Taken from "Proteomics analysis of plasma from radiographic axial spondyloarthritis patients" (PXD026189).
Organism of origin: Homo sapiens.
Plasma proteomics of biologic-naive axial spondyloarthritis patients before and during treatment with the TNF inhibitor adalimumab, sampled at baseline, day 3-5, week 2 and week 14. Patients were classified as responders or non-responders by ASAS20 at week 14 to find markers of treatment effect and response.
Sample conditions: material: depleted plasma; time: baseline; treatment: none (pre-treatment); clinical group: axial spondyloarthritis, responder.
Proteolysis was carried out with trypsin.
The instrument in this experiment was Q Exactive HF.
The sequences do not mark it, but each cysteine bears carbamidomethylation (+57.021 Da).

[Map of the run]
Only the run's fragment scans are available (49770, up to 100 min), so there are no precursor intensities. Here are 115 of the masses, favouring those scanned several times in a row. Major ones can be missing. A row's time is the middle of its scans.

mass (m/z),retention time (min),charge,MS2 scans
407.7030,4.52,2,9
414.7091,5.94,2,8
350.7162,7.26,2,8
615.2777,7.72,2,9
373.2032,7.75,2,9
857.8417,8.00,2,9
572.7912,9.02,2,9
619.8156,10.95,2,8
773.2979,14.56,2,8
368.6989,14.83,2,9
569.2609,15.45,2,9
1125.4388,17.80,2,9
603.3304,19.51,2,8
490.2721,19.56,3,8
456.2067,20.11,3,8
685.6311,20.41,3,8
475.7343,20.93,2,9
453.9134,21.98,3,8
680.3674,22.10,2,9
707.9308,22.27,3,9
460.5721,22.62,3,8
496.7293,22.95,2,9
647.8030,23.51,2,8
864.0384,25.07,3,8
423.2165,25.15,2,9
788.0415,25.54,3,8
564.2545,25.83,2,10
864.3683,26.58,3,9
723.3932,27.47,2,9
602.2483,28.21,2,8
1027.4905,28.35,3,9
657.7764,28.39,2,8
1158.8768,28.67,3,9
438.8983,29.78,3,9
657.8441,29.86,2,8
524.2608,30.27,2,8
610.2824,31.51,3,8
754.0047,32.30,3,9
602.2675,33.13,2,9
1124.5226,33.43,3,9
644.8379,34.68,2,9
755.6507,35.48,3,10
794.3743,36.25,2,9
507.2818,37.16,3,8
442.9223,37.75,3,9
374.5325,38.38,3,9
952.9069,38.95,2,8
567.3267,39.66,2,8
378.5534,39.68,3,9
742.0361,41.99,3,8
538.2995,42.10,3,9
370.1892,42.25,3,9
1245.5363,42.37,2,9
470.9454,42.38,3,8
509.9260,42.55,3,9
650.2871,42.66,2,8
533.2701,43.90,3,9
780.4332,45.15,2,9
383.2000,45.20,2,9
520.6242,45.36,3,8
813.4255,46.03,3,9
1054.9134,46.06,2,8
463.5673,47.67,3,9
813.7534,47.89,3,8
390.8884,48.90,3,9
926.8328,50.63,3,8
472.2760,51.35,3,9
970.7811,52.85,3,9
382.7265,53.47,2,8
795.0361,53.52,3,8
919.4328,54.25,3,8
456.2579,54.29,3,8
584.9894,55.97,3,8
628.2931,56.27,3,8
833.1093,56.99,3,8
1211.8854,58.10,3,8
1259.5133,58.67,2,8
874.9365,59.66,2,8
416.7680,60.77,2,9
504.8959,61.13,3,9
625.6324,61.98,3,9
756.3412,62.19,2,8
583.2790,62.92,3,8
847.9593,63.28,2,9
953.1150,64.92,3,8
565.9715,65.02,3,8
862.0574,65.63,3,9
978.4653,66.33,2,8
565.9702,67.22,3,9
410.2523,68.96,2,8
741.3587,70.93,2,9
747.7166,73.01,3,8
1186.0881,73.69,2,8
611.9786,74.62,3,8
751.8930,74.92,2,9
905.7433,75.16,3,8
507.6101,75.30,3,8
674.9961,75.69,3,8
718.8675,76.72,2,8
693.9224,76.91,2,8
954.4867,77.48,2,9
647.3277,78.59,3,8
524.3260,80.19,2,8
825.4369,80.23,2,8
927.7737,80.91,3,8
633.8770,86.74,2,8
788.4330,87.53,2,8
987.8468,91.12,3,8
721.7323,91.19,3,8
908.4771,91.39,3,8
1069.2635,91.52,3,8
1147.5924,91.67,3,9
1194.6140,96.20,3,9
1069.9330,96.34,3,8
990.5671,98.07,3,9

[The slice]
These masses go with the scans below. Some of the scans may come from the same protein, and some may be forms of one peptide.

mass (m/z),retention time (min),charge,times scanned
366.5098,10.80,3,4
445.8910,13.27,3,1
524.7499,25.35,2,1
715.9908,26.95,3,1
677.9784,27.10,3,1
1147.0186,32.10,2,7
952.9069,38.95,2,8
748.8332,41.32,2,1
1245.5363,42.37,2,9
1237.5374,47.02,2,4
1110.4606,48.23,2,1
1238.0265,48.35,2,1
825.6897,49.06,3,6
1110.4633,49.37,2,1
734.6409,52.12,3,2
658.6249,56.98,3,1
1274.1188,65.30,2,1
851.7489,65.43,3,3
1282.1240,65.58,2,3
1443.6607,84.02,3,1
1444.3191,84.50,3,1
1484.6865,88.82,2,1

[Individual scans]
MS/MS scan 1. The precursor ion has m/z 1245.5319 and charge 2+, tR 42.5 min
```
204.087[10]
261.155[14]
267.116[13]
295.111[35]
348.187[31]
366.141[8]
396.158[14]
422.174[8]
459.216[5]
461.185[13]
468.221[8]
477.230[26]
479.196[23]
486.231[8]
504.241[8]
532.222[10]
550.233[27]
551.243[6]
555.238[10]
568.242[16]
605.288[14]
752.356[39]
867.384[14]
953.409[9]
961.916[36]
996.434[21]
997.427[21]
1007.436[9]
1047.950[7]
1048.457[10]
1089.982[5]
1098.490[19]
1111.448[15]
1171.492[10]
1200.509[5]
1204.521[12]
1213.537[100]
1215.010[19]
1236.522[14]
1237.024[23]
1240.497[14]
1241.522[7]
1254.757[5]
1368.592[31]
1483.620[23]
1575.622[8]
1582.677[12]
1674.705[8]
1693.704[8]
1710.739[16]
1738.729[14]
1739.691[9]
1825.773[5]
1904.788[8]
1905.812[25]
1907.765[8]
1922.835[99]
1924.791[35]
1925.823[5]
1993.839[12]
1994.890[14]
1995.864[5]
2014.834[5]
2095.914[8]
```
Fragment matches: 261.155 [y2 +NK]; 348.187 [y3 +S]; 477.230 [y4 +E]; 605.288 [y5 +Q]; 752.356 [y6 +F]; 867.384 [y7 +D]; 996.434 [y8 +E]; 1111.448 [y9 +D]; 1240.497 [y10 +E]; 1368.592 [y11 +K]; 1483.620 [y12 +D]; 1582.677 [y13 +V]; 1710.739 [y14 +Q]; 1825.773 [y15 +D]; 1922.835 [y16 +P]; 961.916 [y16^2+]; 1993.839 [y17 +A]; 997.427 [y17^2+]; 1047.950 [y18^2+ +T]; 1098.490 [y19^2+ +T]; 295.111 [b2 +M(+15.99)F]; 396.158 [b3 +T]; 568.242 [b5 +TA]; 1007.436 [b9]; 1738.729 [b15]; 459.216 [y4-H2O]; 1693.704 [y14-NH3]; 1904.788 [y16-H2O]; 1905.812 [y16-NH3]; 953.409 [y16-NH3^2+]; 1089.982 [y19-NH3^2+]; 479.196 [b4-H2O]; 504.241 [b5-CH4SO]; 550.233 [b5-H2O]; 1674.705 [b15-CH4SO]; 267.116 [a2]; 1213.537 [precursor-CH4SO^2+]; 1236.522 [precursor-H2O^2+]; 1237.024 [precursor-NH3^2+]; 555.238 [int PDQVD]; 1048.457 [y18^2+ isotope]
ID: M(+15.99)FTTAPDQVDKEDEDFQESNK 99%

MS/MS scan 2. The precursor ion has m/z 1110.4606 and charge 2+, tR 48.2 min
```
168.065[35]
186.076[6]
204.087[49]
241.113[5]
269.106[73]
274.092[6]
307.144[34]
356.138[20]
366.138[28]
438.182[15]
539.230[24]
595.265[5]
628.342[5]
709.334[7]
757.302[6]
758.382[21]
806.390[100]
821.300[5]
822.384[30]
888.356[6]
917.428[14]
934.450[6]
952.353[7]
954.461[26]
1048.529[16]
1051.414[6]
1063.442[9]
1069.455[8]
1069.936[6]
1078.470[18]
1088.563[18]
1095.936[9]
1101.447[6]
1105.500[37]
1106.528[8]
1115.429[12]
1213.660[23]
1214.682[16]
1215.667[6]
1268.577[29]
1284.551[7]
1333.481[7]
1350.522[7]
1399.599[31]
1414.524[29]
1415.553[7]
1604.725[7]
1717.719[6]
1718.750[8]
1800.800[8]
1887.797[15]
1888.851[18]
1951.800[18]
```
Fragment matches: 307.144 [y2 +CK]; 438.182 [y3 +M]; 539.230 [y4 +T]; 709.334 [y6 +GL]; 806.390 [y7 +P]; 934.450 [y8 +Q]; 1105.500 [y10 +GN]; 1268.577 [y11 +Y]; 1399.599 [y12 +M]; 1717.719 [y15 +NGF]; 1951.800 [y17 +SM(+15.99)]; 269.106 [b2 +MH]; 356.138 [b3 +S]; 821.300 [b7]; 952.353 [b8 +M]; 1115.429 [b9 +Y]; 1414.524 [b12 +GNQ]; 917.428 [y8-NH3]; 757.302 [b7-CH4SO]; 1051.414 [b9-CH4SO]; 1350.522 [b12-CH4SO]; 241.113 [a2]; 1101.447 [precursor-H2O^2+]
ID: MHSM(+15.99)NGFMYGNQPGLTMCK 98%

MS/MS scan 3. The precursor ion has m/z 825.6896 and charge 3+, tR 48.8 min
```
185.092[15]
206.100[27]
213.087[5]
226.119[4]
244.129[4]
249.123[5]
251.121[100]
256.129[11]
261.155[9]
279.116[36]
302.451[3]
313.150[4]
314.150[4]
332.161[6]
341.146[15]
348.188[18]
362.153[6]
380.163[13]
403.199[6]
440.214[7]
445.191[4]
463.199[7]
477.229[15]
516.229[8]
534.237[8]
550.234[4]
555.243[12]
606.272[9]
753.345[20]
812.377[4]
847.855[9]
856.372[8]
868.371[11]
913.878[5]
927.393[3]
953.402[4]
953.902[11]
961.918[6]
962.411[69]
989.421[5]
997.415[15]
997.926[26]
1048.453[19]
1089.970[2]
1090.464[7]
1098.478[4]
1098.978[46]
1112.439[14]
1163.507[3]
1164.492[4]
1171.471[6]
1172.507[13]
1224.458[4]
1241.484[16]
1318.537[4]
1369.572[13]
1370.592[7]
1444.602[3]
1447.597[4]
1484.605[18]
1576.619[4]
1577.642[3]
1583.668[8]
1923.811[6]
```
Relative to scan 1, the neutral mass is about 15.00 Da lighter. The peaks in common include scan 1's y2, y3 and y4.
Fragment matches: 261.155 [y2 +NK]; 348.188 [y3 +S]; 477.229 [y4 +E]; 606.272 [y5 +Q(+0.98)]; 753.345 [y6 +F]; 868.371 [y7 +D]; 997.415 [y8 +E]; 1112.439 [y9 +D]; 1241.484 [y10 +E]; 1369.572 [y11 +K]; 1484.605 [y12 +D]; 1583.668 [y13 +V]; 856.372 [y14^2+ +Q]; 913.878 [y15^2+ +D]; 1923.811 [y16 +P]; 962.411 [y16^2+]; 997.926 [y17^2+ +A]; 1048.453 [y18^2+ +T]; 1098.978 [y19^2+ +T]; 1172.507 [y20^2+ +F]; 279.116 [b2 +MF]; 380.163 [b3 +T]; 244.129 [y2-NH3]; 1224.458 [y10-NH3]; 847.855 [y14-NH3^2+]; 953.402 [y16-H2O^2+]; 953.902 [y16-NH3^2+]; 989.421 [y17-NH3^2+]; 1089.970 [y19-H2O^2+]; 1090.464 [y19-NH3^2+]; 1163.507 [y20-H2O^2+]; 362.153 [b3-H2O]; 463.199 [b4-H2O]; 534.237 [b5-H2O]; 251.121 [a2]; 185.092 [int PD-CO]; 213.087 [int PD]; 249.123 [int FT]; 341.146 [int PDQ]; 440.214 [int PDQV]; 555.243 [int PDQVD]
ID: MFTTAPDQVDKEDEDFQ(+0.98)ESNK 99%

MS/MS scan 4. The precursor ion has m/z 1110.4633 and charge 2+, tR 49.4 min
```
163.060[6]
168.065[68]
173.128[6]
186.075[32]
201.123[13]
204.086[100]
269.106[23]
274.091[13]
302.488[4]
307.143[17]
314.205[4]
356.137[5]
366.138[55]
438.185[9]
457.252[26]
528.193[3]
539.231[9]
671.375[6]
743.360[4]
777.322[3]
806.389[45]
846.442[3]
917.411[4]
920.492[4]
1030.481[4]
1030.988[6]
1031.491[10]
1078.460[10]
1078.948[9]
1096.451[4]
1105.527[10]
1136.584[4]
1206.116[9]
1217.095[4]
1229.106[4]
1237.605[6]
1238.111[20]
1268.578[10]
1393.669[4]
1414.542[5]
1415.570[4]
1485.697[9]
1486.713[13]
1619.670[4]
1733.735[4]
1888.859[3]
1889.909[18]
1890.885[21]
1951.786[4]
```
Same precursor as scan 2. A modification may sit on another residue here, which would move the fragments between the two sites. Shared peaks include scan 2's b3, b12, y2, y3, y4, y7, y11 and y17.
Fragment matches: 307.143 [y2 +CK]; 438.185 [y3 +M]; 539.231 [y4 +T]; 806.389 [y7 +PGL]; 1105.527 [y10 +GNQ]; 1268.578 [y11 +Y]; 1619.670 [y14 +GFM(+15.99)]; 1733.735 [y15 +N]; 1951.786 [y17 +SM]; 269.106 [b2 +MH]; 356.137 [b3 +S]; 1414.542 [b12]; 917.411 [y8-NH3]; 1030.481 [y9-H2O]; 1078.460 [precursor-CH4SO^2+]
ID: MHSMNGFM(+15.99)YGNQPGLTMCK 95%

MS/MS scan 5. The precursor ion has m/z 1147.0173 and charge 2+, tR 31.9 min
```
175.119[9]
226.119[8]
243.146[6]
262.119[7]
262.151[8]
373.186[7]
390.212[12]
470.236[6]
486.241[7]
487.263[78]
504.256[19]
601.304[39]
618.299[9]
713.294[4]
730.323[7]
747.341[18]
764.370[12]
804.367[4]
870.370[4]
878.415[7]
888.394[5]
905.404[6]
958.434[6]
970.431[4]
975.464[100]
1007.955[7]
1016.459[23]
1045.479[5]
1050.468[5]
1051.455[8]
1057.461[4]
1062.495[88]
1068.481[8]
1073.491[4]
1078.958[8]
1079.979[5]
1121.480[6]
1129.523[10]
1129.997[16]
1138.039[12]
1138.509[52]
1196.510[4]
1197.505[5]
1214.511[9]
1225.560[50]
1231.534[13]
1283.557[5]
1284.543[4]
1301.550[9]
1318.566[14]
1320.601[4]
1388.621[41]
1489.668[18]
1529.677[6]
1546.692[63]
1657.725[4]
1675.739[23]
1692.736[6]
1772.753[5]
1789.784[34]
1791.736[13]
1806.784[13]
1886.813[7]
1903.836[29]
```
Fragment matches: 175.119 [y1 +R]; 262.151 [y2 +S]; 487.263 [y4 +PQ]; 601.304 [y5 +N]; 764.370 [y6 +Y]; 878.415 [y7 +N]; 975.464 [y8 +P]; 1062.495 [y9 +S]; 1225.560 [y10 +Y]; 1388.621 [y11 +Y]; 1489.668 [y12 +T]; 1546.692 [y13 +G]; 1675.739 [y14 +E]; 1789.784 [y15 +N]; 1073.491 [y18^2+ +NKN]; 262.119 [b2 +FN]; 390.212 [b3 +K]; 504.256 [b4 +N]; 618.299 [b5 +N]; 747.341 [b6 +E]; 804.367 [b7 +G]; 905.404 [b8 +T]; 1068.481 [b9 +Y]; 1231.534 [b10 +Y]; 1318.566 [b11 +S]; 1529.677 [b13 +PN]; 1692.736 [b14 +Y]; 1806.784 [b15 +N]; 1903.836 [b16 +P]; 1016.459 [b17^2+ +Q]; 470.236 [y4-NH3]; 958.434 [y8-NH3]; 1045.479 [y9-NH3]; 1657.725 [y14-H2O]; 1772.753 [y15-NH3]; 1007.955 [y17-NH3^2+]; 373.186 [b3-NH3]; 486.241 [b4-H2O]; 730.323 [b6-NH3]; 888.394 [b8-NH3]; 1050.468 [b9-H2O]; 1051.455 [b9-NH3]; 1214.511 [b10-NH3]; 1301.550 [b11-NH3]; 1886.813 [b16-NH3]; 1138.509 [precursor-NH3^2+]; 226.119 [int PQ]; 243.146 [int NK]
ID: FNKNNEGTYYSPNYNPQSR 99%

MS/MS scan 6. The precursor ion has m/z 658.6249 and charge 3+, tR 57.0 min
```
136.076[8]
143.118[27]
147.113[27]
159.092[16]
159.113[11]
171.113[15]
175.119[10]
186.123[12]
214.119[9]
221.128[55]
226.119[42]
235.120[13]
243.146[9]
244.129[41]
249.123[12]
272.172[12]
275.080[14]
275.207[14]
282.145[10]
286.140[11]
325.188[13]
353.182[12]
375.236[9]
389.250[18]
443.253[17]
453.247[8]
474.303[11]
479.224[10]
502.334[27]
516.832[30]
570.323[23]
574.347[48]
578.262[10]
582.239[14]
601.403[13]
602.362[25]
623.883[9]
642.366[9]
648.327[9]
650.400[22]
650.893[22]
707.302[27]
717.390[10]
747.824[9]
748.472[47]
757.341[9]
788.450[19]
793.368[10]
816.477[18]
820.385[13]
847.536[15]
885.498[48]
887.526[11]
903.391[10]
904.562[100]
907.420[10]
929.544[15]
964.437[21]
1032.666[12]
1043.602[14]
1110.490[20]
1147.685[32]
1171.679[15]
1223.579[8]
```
Fragment matches: 147.113 [y1 +K]; 793.368 [y7]; 1110.490 [y10 +TTD]; 1223.579 [y11 +L]; 249.123 [b2 +TF]; 747.824 [y13-H2O^2+]; 221.128 [a2]; 136.076 [Imm-Y]
ID: TFNVECLTTDHYTGGMK 50%

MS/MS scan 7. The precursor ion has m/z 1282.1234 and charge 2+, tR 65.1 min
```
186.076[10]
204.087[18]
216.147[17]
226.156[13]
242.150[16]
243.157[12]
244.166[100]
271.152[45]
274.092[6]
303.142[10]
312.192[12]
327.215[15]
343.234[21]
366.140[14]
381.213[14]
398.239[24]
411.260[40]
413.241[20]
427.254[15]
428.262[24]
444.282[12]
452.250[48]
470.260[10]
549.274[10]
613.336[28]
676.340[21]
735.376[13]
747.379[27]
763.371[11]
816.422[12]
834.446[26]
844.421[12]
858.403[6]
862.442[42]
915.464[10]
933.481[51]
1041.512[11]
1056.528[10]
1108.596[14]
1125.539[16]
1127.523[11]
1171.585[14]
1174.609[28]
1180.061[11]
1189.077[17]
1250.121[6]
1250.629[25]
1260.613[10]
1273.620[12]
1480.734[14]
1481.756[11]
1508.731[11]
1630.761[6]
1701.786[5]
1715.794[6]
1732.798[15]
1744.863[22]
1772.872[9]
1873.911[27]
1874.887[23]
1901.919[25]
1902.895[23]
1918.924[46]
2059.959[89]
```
Fragment matches: 244.166 [y2 +PK]; 343.234 [y3 +V]; 444.282 [y4 +T]; 1630.761 [y13]; 1701.786 [y14 +A]; 1189.077 [y21^2+]; 381.213 [b4]; 763.371 [b8]; 862.442 [b9 +V]; 933.481 [b10 +A]; 1260.613 [b13 +PTE]; 1508.731 [b15 +TF]; 1772.872 [b17 +TY]; 1901.919 [b18 +E]; 226.156 [y2-H2O]; 427.254 [y4-NH3]; 1180.061 [y21-H2O^2+]; 844.421 [b9-H2O]; 915.464 [b10-H2O]; 735.376 [a8]; 834.446 [a9]; 1480.734 [a15]; 1744.863 [a17]; 1273.620 [precursor-NH3^2+]
ID: SVPPSASHVAPTETFTYEW(+31.99)TVPK 85%

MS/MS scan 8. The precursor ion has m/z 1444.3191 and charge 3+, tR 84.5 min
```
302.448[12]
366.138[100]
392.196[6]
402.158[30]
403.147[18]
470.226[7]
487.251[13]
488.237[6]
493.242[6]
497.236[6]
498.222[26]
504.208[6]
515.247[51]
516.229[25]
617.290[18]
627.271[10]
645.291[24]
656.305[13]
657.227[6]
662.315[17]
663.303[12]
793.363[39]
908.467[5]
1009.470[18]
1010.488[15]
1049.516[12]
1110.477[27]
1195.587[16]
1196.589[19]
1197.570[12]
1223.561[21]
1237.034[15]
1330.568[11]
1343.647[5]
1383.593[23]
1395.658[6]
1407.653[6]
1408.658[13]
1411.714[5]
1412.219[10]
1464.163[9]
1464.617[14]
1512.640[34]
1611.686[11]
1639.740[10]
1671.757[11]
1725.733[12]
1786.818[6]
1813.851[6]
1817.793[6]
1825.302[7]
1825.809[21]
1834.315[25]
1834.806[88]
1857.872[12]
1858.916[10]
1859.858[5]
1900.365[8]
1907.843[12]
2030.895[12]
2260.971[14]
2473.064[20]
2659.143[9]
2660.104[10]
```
Fragment matches: 392.196 [y4]; 493.242 [y5 +T]; 656.305 [y6 +Y]; 793.363 [y7 +H]; 1110.477 [y10 +TTD]; 1223.561 [y11 +L]; 1383.593 [y12 +C]; 1512.640 [y13 +E]; 1611.686 [y14 +V]; 1725.733 [y15 +N]; 2030.895 [y18 +GTF]; 2260.971 [y20 +TE]; 2473.064 [y22 +PD]; 1237.034 [y22^2+]; 2659.143 [y23 +W]; 1834.315 [y32^2+]; 1907.843 [y33^2+ +F]; 403.147 [b4]; 516.229 [b5 +L]; 663.303 [b6 +F]; 1857.872 [b16]; 1825.302 [y32-H2O^2+]; 1825.809 [y32-NH3^2+]; 498.222 [b5-H2O]; 645.291 [b6-H2O]; 488.237 [a5]; 504.208 [int ECLT]; 1834.806 [y32^2+ isotope]
ID: DTAN(+0.98)LFPQTSLTLHMWPDTEGTFNVECLTTDHYTGGMK as its M+1 isotope 85%

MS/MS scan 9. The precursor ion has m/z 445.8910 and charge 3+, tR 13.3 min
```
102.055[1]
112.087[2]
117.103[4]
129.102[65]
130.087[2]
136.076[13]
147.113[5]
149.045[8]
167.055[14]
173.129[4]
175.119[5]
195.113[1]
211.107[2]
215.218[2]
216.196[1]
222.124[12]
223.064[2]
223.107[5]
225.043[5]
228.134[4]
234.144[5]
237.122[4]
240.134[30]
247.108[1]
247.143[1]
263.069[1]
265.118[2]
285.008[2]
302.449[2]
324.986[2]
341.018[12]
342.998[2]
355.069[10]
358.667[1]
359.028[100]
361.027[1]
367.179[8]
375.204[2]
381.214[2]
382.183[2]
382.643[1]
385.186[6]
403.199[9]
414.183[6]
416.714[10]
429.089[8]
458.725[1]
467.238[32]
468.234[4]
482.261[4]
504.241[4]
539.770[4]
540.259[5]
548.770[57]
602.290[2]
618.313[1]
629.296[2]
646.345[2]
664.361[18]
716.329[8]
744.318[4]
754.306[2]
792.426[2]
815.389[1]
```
Fragment matches: 175.119 [y1 +R]; 367.179 [y5^2+]; 416.714 [y6^2+ +V]; 467.238 [y7^2+ +T]; 548.770 [y8^2+ +Y]; 240.134 [b2 +(-17.03)-QK]; 403.199 [b3 +Y]; 504.241 [b4 +T]; 716.329 [y5-NH3]; 358.667 [y5-NH3^2+]; 815.389 [y6-NH3]; 458.725 [y7-NH3^2+]; 539.770 [y8-H2O^2+]; 540.259 [y8-NH3^2+]; 222.124 [b2-H2O]; 223.107 [b2-NH3]; 385.186 [b3-H2O]; 375.204 [a3]; 112.087 [Imm-R-NH3]; 136.076 [Imm-Y]
ID: (-17.03)-QKYTVNQCRR 99%

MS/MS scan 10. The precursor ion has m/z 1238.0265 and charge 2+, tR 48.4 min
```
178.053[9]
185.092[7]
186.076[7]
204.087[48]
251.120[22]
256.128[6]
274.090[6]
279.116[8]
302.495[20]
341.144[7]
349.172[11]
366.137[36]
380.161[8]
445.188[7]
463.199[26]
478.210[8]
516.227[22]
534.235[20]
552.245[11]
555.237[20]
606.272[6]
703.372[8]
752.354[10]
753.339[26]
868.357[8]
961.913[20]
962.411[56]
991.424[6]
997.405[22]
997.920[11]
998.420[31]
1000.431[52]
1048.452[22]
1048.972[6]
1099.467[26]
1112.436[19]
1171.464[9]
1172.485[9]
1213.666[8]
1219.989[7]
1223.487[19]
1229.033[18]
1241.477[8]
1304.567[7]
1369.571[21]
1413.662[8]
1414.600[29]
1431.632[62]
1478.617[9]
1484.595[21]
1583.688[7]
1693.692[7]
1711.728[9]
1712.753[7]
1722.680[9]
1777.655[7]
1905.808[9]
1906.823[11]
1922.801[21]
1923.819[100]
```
Same neutral mass as scan 3, in a different charge state and at about the same time. A modification may sit on another residue here, which would move the fragments between the two sites. Recurring here: scan 3's y10, y11, y12, y13, y16, y16^2+, y17^2+ and y18^2+.
Fragment matches: 349.172 [y3 +SN(+0.98)K]; 478.210 [y4 +E]; 606.272 [y5 +Q]; 753.339 [y6 +F]; 868.357 [y7 +D]; 997.405 [y8 +E]; 1112.436 [y9 +D]; 1241.477 [y10 +E]; 1369.571 [y11 +K]; 1484.595 [y12 +D]; 1583.688 [y13 +V]; 1711.728 [y14 +Q]; 1923.819 [y16 +PD]; 962.411 [y16^2+]; 997.920 [y17^2+ +A]; 1048.452 [y18^2+ +T]; 279.116 [b2 +MF]; 380.161 [b3 +T]; 552.245 [b5 +TA]; 1223.487 [y10-H2O]; 1693.692 [y14-H2O]; 1905.808 [y16-H2O]; 463.199 [b4-H2O]; 534.235 [b5-H2O]; 251.120 [a2]; 1229.033 [precursor-H2O^2+]; 341.144 [int PDQ]; 555.237 [int PDQVD]; 1906.823 [y16-H2O isotope]
ID: MFTTAPDQVDKEDEDFQESN(+0.98)K 95%

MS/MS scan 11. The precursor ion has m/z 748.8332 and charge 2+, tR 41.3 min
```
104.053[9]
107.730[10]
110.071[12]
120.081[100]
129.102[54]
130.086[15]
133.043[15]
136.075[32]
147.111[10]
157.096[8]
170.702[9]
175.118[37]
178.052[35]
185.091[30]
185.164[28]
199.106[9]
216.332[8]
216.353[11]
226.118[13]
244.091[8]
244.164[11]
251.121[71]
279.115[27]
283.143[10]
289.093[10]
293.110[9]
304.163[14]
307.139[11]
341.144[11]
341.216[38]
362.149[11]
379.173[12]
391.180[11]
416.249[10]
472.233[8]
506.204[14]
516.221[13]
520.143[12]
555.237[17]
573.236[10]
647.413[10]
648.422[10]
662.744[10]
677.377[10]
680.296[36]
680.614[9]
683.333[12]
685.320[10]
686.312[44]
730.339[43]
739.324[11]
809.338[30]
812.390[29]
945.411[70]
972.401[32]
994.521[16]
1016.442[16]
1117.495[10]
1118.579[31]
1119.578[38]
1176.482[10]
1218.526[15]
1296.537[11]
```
Relative to scan 10, the neutral mass is about 978.39 Da lighter. Recurring here: scan 10's b2. Shifted by that mass: that scan's y11 to 391.180 (y3 here), y12 to 506.204 (y4 here), y16 to 945.411 (y8 here).
Fragment matches: 391.180 [y3 +KED]; 506.204 [y4 +D]; 945.411 [y8]; 1016.442 [y9 +A]; 1117.495 [y10 +T]; 279.115 [b2 +MF]; 362.149 [b3-H2O]; 251.121 [a2]; 341.144 [int PDQ]; 555.237 [int PDQVD]; 683.333 [int PDQVDK]; 104.053 [Imm-M]; 120.081 [Imm-F]
ID: MFTTAPDQVDKED 99%

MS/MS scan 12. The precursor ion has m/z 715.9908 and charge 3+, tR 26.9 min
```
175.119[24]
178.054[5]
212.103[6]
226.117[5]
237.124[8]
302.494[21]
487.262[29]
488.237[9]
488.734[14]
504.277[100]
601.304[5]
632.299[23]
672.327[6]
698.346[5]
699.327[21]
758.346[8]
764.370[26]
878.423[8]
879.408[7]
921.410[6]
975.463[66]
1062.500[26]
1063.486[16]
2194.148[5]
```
Against scan 5, this peptide measures about 147.07 Da lighter. Shared peaks include scan 5's y1, y4, y5, y6, y7, y8 and y9. Moved by the same mass: that scan's b8 to 758.346 (b7 here), b9 to 921.410 (b8 here).
Fragment matches: 175.119 [y1 +R]; 487.262 [y4 +PQS]; 601.304 [y5 +N]; 764.370 [y6 +Y]; 878.423 [y7 +N]; 975.463 [y8 +P]; 488.237 [y8^2+]; 1062.500 [y9 +S]; 758.346 [b7]; 921.410 [b8 +Y]; 226.117 [b2-NH3]; 212.103 [int PN]
ID: NKNNEGTYYSPNYNPQSR 99%

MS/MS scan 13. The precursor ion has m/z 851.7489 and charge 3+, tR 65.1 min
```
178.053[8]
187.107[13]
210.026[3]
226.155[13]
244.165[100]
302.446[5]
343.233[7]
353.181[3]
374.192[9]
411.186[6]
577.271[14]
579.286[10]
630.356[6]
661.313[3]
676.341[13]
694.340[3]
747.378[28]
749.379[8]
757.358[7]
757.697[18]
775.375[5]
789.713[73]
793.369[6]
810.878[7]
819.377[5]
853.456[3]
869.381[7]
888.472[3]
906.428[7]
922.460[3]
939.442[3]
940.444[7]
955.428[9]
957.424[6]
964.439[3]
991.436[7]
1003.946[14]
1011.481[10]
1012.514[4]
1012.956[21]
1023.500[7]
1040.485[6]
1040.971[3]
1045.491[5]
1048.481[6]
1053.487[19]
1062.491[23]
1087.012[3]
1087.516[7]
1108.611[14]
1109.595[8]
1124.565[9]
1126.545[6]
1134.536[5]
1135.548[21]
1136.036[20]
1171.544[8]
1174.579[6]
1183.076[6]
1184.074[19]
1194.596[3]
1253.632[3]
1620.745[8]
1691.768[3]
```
Fragment matches: 244.165 [y2 +PK]; 343.233 [y3 +V]; 630.356 [y5 +WT]; 922.460 [y7 +YE]; 1023.500 [y8 +T]; 1620.745 [y13]; 810.878 [y13^2+]; 1691.768 [y14 +A]; 1087.012 [y19^2+]; 1135.548 [y20^2+ +P]; 757.358 [y20^3+]; 1184.074 [y21^2+ +P]; 789.713 [y21^3+]; 187.107 [b2 +SV]; 226.155 [y2-H2O]; 577.271 [y9-NH3^2+]; 1253.632 [y10-H2O]; 1126.545 [y20-H2O^2+]; 1012.514 [b11-H2O]; 353.181 [int PPSA]; 579.286 [int PSASHV]; 757.697 [y20^3+ isotope]; 1087.516 [y19^2+ isotope]
ID: SVPPSASHVAPTETFTYEWTVPK and a sodium ion in place of a proton (+21.982 Da), position not fixed by the fragments 40%

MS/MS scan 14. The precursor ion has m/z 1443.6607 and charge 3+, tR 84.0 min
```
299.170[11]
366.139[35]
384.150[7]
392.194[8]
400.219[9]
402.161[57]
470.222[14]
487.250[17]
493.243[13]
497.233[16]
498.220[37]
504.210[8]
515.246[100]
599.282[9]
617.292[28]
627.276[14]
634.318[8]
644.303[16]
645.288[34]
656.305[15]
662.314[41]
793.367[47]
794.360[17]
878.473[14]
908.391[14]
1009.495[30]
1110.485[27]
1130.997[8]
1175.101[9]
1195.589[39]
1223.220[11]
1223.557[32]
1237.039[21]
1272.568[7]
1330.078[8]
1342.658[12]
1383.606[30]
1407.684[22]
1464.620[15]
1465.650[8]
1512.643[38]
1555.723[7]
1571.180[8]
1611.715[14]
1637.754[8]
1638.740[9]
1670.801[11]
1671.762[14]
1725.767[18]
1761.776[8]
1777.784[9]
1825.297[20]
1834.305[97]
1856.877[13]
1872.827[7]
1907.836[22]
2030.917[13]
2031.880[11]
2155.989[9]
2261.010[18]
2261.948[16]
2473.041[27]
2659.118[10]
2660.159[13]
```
Fragment matches: 392.194 [y4]; 493.243 [y5 +T]; 656.305 [y6 +Y]; 793.367 [y7 +H]; 908.391 [y8 +D]; 1110.485 [y10 +TT]; 1223.557 [y11 +L]; 1383.606 [y12 +C]; 1512.643 [y13 +E]; 1611.715 [y14 +V]; 1725.767 [y15 +N]; 1872.827 [y16 +F]; 2030.917 [y18 +GT]; 2261.010 [y20 +TE]; 1130.997 [y20^2+]; 2473.041 [y22 +PD]; 1237.039 [y22^2+]; 2659.118 [y23 +W]; 1330.078 [y23^2+]; 1571.180 [y27^2+]; 1834.305 [y32^2+]; 1907.836 [y33^2+ +F]; 402.161 [b4]; 515.246 [b5 +L]; 662.314 [b6 +F]; 1670.801 [b15]; 1856.877 [b16 +W]; 1825.297 [y32-H2O^2+]; 384.150 [b4-H2O]; 497.233 [b5-H2O]; 498.220 [b5-NH3]; 644.303 [b6-H2O]; 645.288 [b6-NH3]; 487.250 [a5]; 634.318 [a6]; 299.170 [int ANL]; 400.219 [int TANL]; 504.210 [int ECLT]
ID: DTANLFPQTSLTLHMWPDTEGTFNVECLTTDHYTGGMK 99%

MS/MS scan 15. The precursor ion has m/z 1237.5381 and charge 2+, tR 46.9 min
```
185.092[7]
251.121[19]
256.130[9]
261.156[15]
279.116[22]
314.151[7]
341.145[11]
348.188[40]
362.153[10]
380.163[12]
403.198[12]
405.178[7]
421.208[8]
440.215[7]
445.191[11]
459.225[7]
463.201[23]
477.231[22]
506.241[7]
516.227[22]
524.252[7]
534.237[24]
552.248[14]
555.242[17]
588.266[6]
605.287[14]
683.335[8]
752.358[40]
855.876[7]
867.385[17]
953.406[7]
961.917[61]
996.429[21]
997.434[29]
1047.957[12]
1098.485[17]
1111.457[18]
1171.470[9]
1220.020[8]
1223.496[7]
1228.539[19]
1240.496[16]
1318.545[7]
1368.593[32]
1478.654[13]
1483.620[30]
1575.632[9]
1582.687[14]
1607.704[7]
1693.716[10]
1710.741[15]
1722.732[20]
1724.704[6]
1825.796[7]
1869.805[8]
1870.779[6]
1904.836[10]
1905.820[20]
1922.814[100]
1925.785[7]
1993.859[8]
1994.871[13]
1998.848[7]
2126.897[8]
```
Compared with scan 10, the neutral mass is about 0.98 Da lighter. Recurring here: that scan's b2, b3 and b5. Moved by the same mass: scan 10's y3 to 348.188, y4 to 477.231, y5 to 605.287, y6 to 752.358, y7 to 867.385.
Fragment matches: 261.156 [y2 +NK]; 348.188 [y3 +S]; 477.231 [y4 +E]; 605.287 [y5 +Q]; 752.358 [y6 +F]; 867.385 [y7 +D]; 996.429 [y8 +E]; 1111.457 [y9 +D]; 1240.496 [y10 +E]; 1368.593 [y11 +K]; 1483.620 [y12 +D]; 1582.687 [y13 +V]; 1710.741 [y14 +Q]; 855.876 [y14^2+]; 1922.814 [y16 +PD]; 961.917 [y16^2+]; 1993.859 [y17 +A]; 997.434 [y17^2+]; 1047.957 [y18^2+ +T]; 1098.485 [y19^2+ +T]; 279.116 [b2 +MF]; 380.163 [b3 +T]; 552.248 [b5 +TA]; 1478.654 [b13]; 1607.704 [b14 +E]; 1722.732 [b15 +D]; 1869.805 [b16 +F]; 2126.897 [b18 +QE]; 459.225 [y4-H2O]; 588.266 [y5-NH3]; 1693.716 [y14-NH3]; 1904.836 [y16-H2O]; 1905.820 [y16-NH3]; 953.406 [y16-NH3^2+]; 362.153 [b3-H2O]; 463.201 [b4-H2O]; 534.237 [b5-H2O]; 251.121 [a2]; 524.252 [a5]; 1228.539 [precursor-H2O^2+]; 341.145 [int PDQ]; 405.178 [int FQE]; 421.208 [int FTTA]; 440.215 [int PDQV]; 555.242 [int PDQVD]; 683.335 [int PDQVDK]; 1994.871 [y17 isotope]
ID: MFTTAPDQVDKEDEDFQESNK 99%

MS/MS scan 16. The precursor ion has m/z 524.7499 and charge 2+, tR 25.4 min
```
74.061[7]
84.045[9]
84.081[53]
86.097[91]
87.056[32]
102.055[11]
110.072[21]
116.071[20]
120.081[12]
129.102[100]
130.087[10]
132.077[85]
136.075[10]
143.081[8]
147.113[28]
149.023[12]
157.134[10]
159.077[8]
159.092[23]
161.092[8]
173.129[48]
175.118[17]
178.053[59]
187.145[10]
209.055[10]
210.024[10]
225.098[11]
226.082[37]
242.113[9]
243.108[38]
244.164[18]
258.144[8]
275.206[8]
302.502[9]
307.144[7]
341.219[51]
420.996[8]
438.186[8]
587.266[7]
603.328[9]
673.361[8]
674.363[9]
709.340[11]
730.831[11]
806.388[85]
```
Compared with scan 2, the neutral mass is about 1171.42 Da lighter. The peaks in common include that scan's y2, y3, y6 and y7. Shifted by that mass: scan 2's b12 to 243.108 (b2 here).
Fragment matches: 147.113 [y1 +K]; 307.144 [y2 +C]; 438.186 [y3 +M]; 709.340 [y6 +GLT]; 806.388 [y7 +P]; 243.108 [b2 +NQ]; 129.102 [y1-H2O]; 130.087 [y1-NH3]; 225.098 [b2-H2O]; 226.082 [b2-NH3]; 87.056 [a1]; 74.061 [Imm-T]; 84.045 [Imm-Q-NH3]; 84.081 [Imm-K-NH3]; 86.097 [Imm-L/I]
ID: NQPGLTMCK 99%

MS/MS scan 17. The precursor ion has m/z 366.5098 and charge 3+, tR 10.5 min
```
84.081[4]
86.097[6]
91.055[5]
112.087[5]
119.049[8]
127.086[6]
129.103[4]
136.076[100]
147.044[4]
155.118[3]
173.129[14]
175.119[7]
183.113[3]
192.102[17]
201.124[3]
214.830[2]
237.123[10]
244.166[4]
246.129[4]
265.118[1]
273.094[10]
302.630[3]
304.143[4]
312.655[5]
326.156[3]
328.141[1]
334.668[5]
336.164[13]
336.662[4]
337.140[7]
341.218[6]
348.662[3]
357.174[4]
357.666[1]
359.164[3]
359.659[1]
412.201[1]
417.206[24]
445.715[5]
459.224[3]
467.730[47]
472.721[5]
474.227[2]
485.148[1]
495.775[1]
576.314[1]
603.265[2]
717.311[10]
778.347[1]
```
Fragment matches: 175.119 [y1 +R]; 246.129 [y3^2+ +CR]; 417.206 [y6^2+ +VNQ(+0.98)]; 467.730 [y7^2+ +T]; 265.118 [b2 +YT]; 474.227 [y3-NH3]; 603.265 [y4-NH3]; 717.311 [y5-NH3]; 237.123 [a2]; 173.129 [int TV-CO]; 183.113 [int TV-H2O]; 201.124 [int TV]; 112.087 [Imm-R-NH3]; 136.076 [Imm-Y]
ID: YTVNQ(+0.98)CRR 95%

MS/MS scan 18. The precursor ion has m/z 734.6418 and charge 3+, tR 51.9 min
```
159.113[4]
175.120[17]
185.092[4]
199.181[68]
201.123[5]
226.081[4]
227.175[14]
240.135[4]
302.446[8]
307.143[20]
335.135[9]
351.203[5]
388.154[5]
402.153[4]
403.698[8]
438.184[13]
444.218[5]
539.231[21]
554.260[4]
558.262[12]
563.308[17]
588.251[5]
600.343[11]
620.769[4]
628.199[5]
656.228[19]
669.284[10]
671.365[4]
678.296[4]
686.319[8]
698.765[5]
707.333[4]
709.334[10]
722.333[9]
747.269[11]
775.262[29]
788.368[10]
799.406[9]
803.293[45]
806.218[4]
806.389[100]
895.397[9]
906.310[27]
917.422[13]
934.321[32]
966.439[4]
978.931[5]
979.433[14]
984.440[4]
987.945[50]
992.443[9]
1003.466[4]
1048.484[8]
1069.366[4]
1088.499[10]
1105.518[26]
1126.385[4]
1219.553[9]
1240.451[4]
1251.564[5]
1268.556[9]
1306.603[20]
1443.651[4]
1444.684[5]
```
Fragment matches: 307.143 [y2 +CK]; 438.184 [y3 +M]; 539.231 [y4 +T]; 709.334 [y6 +GL]; 806.389 [y7 +P]; 403.698 [y7^2+]; 1048.484 [y9 +NQ]; 1105.518 [y10 +G]; 1268.556 [y11 +Y]; 656.228 [b6]; 803.293 [b7 +F]; 402.153 [b7^2+]; 934.321 [b8 +M]; 698.765 [b12^2+]; 788.368 [y7-H2O]; 917.422 [y8-NH3]; 1088.499 [y10-NH3]; 1251.564 [y11-NH3]; 335.135 [int YGN]
ID: M(+15.99)HS(-18.01)MNGFMYGNQPGLTMCK 40% / MHS(-18.01)M(+15.99)NGFMYGNQPGLTMCK 40%
Positional isomers that this scan does not fully resolve.

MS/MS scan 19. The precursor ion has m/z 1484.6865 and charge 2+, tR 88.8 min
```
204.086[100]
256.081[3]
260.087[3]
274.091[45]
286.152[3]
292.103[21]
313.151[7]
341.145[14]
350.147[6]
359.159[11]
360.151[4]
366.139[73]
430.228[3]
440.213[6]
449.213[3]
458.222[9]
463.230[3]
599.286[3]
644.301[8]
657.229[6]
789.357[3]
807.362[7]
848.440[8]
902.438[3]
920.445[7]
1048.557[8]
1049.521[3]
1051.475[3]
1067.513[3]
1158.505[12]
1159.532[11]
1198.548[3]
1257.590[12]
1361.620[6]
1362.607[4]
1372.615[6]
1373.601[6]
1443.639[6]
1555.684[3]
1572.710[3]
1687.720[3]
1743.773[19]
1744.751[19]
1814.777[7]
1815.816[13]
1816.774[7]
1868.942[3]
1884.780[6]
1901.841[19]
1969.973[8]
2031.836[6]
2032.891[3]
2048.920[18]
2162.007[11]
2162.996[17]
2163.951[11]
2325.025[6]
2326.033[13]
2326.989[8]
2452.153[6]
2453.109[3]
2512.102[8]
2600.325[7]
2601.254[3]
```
Fragment matches: 1158.505 [y10]; 1257.590 [y11 +V]; 1372.615 [y12 +D]; 1443.639 [y13 +A]; 1572.710 [y14 +E]; 1743.773 [y16 +GN]; 1814.777 [y17 +A]; 1901.841 [y18 +S]; 2048.920 [y19 +F]; 2162.007 [y20 +L]; 2325.025 [y21 +Y]; 260.087 [b3 +GDS]; 359.159 [b4 +V]; 458.222 [b5 +V]; 644.301 [b6 +W]; 807.362 [b7 +Y]; 920.445 [b8 +L]; 1067.513 [b9 +F]; 1555.684 [y14-NH3]; 1884.780 [y18-NH3]; 2031.836 [y19-NH3]; 341.145 [b4-H2O]; 440.213 [b5-H2O]; 789.357 [b7-H2O]; 902.438 [b8-H2O]; 1049.521 [b9-H2O]; 430.228 [a5]; 360.151 [int SGNT]; 463.230 [int WYL]; 2162.996 [y20 isotope]; 2326.033 [y21 isotope]
ID: GDSVVWYLFSAGNEADVHGIYFSGNTY 90%

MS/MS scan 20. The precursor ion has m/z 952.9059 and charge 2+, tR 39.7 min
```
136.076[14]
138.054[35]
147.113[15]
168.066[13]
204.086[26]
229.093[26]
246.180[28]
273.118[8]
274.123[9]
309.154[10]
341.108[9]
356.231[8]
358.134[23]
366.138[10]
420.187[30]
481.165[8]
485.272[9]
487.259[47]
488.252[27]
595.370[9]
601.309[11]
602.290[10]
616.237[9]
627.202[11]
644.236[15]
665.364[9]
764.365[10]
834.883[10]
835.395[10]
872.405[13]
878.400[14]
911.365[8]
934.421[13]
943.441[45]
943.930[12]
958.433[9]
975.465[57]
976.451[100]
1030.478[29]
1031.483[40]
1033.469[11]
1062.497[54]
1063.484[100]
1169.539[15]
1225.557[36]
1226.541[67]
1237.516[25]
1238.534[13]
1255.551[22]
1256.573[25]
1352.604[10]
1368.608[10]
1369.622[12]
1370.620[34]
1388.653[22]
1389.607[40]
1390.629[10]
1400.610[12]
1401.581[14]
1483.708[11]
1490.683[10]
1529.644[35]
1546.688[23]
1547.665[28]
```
Against scan 12, the neutral mass is about 241.15 Da lighter. The peaks in common include scan 12's y4, y5 and y6.
Fragment matches: 487.259 [y4]; 601.309 [y5 +N]; 764.365 [y6 +Y]; 976.451 [y8 +PN(+0.98)]; 1063.484 [y9 +S]; 1226.541 [y10 +Y]; 1389.607 [y11 +Y]; 1490.683 [y12 +T]; 1547.665 [y13 +G]; 229.093 [b2 +NN]; 358.134 [b3 +E]; 958.433 [y8-H2O]; 1529.644 [y13-H2O]; 341.108 [b3-NH3]; 911.365 [b8-H2O]; 136.076 [Imm-Y]
ID: NNEGTYYSPN(+0.98)YNPQSR 60% / NNEGTYYSPNYN(+0.98)PQSR 10%
Positional isomers that this scan does not fully resolve.

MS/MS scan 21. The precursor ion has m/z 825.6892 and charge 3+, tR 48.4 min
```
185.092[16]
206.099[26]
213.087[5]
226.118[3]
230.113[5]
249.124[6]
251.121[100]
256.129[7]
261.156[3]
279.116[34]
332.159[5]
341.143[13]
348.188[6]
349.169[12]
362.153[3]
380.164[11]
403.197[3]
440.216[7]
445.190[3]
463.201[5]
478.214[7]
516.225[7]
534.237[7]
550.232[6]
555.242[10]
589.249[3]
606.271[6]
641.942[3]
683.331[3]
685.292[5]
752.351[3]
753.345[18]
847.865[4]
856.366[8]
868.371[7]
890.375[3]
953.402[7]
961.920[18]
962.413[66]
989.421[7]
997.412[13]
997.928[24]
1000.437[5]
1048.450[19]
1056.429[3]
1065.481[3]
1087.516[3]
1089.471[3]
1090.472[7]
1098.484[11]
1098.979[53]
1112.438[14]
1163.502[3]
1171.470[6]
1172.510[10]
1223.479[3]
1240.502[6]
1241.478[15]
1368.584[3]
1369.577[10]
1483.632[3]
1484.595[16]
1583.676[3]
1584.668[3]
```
Fragment matches: 349.169 [y3 +SN(+0.98)K]; 478.214 [y4 +E]; 606.271 [y5 +Q]; 753.345 [y6 +F]; 868.371 [y7 +D]; 997.412 [y8 +E]; 1112.438 [y9 +D]; 1241.478 [y10 +E]; 1369.577 [y11 +K]; 685.292 [y11^2+]; 1484.595 [y12 +D]; 1583.676 [y13 +V]; 856.366 [y14^2+ +Q]; 962.413 [y16^2+ +PD]; 997.928 [y17^2+ +A]; 1048.450 [y18^2+ +T]; 1098.979 [y19^2+ +T]; 1172.510 [y20^2+ +F]; 279.116 [b2 +MF]; 380.164 [b3 +T]; 589.249 [y5-NH3]; 1223.479 [y10-H2O]; 847.865 [y14-NH3^2+]; 953.402 [y16-H2O^2+]; 989.421 [y17-NH3^2+]; 1090.472 [y19-NH3^2+]; 1163.502 [y20-H2O^2+]; 362.153 [b3-H2O]; 463.201 [b4-H2O]; 534.237 [b5-H2O]; 1089.471 [b10-NH3]; 251.121 [a2]; 185.092 [int PD-CO]; 213.087 [int PD]; 249.124 [int FT]; 341.143 [int PDQ]; 440.216 [int PDQV]; 555.242 [int PDQVD]; 1584.668 [y13 isotope]
ID: MFTTAPDQVDKEDEDFQESN(+0.98)K 50% / MFTTAPDQVDKEDEDFQ(+0.98)ESNK 10%
Positional isomers that this scan does not fully resolve.

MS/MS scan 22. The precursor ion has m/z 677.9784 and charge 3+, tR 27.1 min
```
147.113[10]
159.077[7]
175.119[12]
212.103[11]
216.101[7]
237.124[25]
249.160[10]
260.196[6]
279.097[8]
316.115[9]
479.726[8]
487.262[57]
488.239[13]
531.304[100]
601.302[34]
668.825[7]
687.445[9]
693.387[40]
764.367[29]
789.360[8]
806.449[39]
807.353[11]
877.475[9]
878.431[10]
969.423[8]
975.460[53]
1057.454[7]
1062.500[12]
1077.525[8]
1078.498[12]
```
Relative to scan 12, this peptide measures about 114.04 Da lighter. The peaks in common include scan 12's y1, y4, y5, y6, y8, y8^2+ and y9.
Fragment matches: 175.119 [y1 +R]; 487.262 [y4 +PQS]; 601.302 [y5 +N]; 764.367 [y6 +Y]; 975.460 [y8 +PN]; 488.239 [y8^2+]; 1062.500 [y9 +S]; 807.353 [b7]; 1057.454 [b9 +YS]; 479.726 [y8-NH3^2+]; 789.360 [b7-H2O]; 159.077 [int GT]; 212.103 [int PN]
ID: KNNEGTYYSPNYNPQSR 90%

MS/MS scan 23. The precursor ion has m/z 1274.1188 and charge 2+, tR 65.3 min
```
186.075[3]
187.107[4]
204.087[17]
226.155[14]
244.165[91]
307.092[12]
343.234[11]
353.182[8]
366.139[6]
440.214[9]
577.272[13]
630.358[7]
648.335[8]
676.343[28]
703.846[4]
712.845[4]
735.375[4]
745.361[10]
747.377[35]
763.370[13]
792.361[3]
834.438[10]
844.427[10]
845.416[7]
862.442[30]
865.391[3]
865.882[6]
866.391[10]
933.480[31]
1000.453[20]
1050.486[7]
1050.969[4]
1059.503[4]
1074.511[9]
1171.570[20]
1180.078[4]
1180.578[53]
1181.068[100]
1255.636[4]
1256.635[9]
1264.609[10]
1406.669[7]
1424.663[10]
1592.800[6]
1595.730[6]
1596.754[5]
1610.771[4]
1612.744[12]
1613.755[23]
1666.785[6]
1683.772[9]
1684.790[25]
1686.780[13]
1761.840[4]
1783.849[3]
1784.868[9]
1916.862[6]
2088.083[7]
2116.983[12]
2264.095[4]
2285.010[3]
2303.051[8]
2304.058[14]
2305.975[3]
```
Fragment matches: 244.165 [y2 +PK]; 343.234 [y3 +V]; 630.358 [y5 +WT]; 1784.868 [y15]; 2264.095 [y20]; 1181.068 [y21^2+ +P]; 187.107 [b2 +SV]; 763.370 [b8]; 862.442 [b9 +V]; 933.480 [b10 +A]; 2304.058 [b21]; 226.155 [y2-H2O]; 1596.754 [y13-H2O]; 745.361 [b8-H2O]; 844.427 [b9-H2O]; 735.375 [a8]; 353.182 [int PPSA]; 440.214 [int PPSAS]; 577.272 [int PPSASH]
ID: SVPPSASHVAP(+15.99)TETFTYEWTVPK 30% / SVPPSASHVAPTETFTYEW(+15.99)TVPK 5%
Positional isomers that this scan does not fully resolve.

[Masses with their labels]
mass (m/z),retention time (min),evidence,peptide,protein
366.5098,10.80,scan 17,YTVNQ(+0.98)CRR,CP
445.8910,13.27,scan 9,(-17.03)-QKYTVNQCRR,CP
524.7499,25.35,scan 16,NQPGLTMCK,CP
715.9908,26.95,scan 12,NKNNEGTYYSPNYNPQSR,CP
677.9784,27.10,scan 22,KNNEGTYYSPNYNPQSR,CP
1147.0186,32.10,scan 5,FNKNNEGTYYSPNYNPQSR,CP
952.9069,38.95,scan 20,NNEGTYYSPN(+0.98)YNPQSR (uncertain),"CP, if the peptide is right"
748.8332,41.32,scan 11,MFTTAPDQVDKED,CP
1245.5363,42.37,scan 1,M(+15.99)FTTAPDQVDKEDEDFQESNK,CP
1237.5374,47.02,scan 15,MFTTAPDQVDKEDEDFQESNK,CP
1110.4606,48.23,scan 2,MHSM(+15.99)NGFMYGNQPGLTMCK,CP
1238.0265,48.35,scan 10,MFTTAPDQVDKEDEDFQESN(+0.98)K,CP
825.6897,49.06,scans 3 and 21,MFTTAPDQVDKEDEDFQ(+0.98)ESNK,CP
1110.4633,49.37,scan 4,MHSMNGFM(+15.99)YGNQPGLTMCK,CP
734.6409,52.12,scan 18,M(+15.99)HS(-18.01)MNGFMYGNQPGLTMCK (site uncertain),CP
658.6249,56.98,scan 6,TFNVECLTTDHYTGGMK (uncertain),"CP, if the peptide is right"
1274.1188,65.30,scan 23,SVPPSASHVAP(+15.99)TETFTYEWTVPK (only a guess),"CP, if the peptide is right"
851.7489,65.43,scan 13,SVPPSASHVAPTETFTYEWTVPK with a sodium ion in place of a proton (+21.982 Da) (unlocalised) (only a guess),"CP, if the peptide is right"
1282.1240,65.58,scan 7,SVPPSASHVAPTETFTYEW(+31.99)TVPK,CP
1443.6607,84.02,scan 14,DTANLFPQTSLTLHMWPDTEGTFNVECLTTDHYTGGMK,CP
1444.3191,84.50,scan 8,DTAN(+0.98)LFPQTSLTLHMWPDTEGTFNVECLTTDHYTGGMK as its M+1 isotope,CP
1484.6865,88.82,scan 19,GDSVVWYLFSAGNEADVHGIYFSGNTY,CP

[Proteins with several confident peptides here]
- Scans 1, 2, 3, 4, 5, 7, 8, 9, 10, 11, 12, 14, 15, 16, 17, 18, 19 and 22: 12 peptides of Ceruloplasmin (CP, P00450). These scans cover residues 482-523, 599-665 and 673-720 of its 1065 residues. Scans 6, 13, 20, 21 and 23 may belong here too.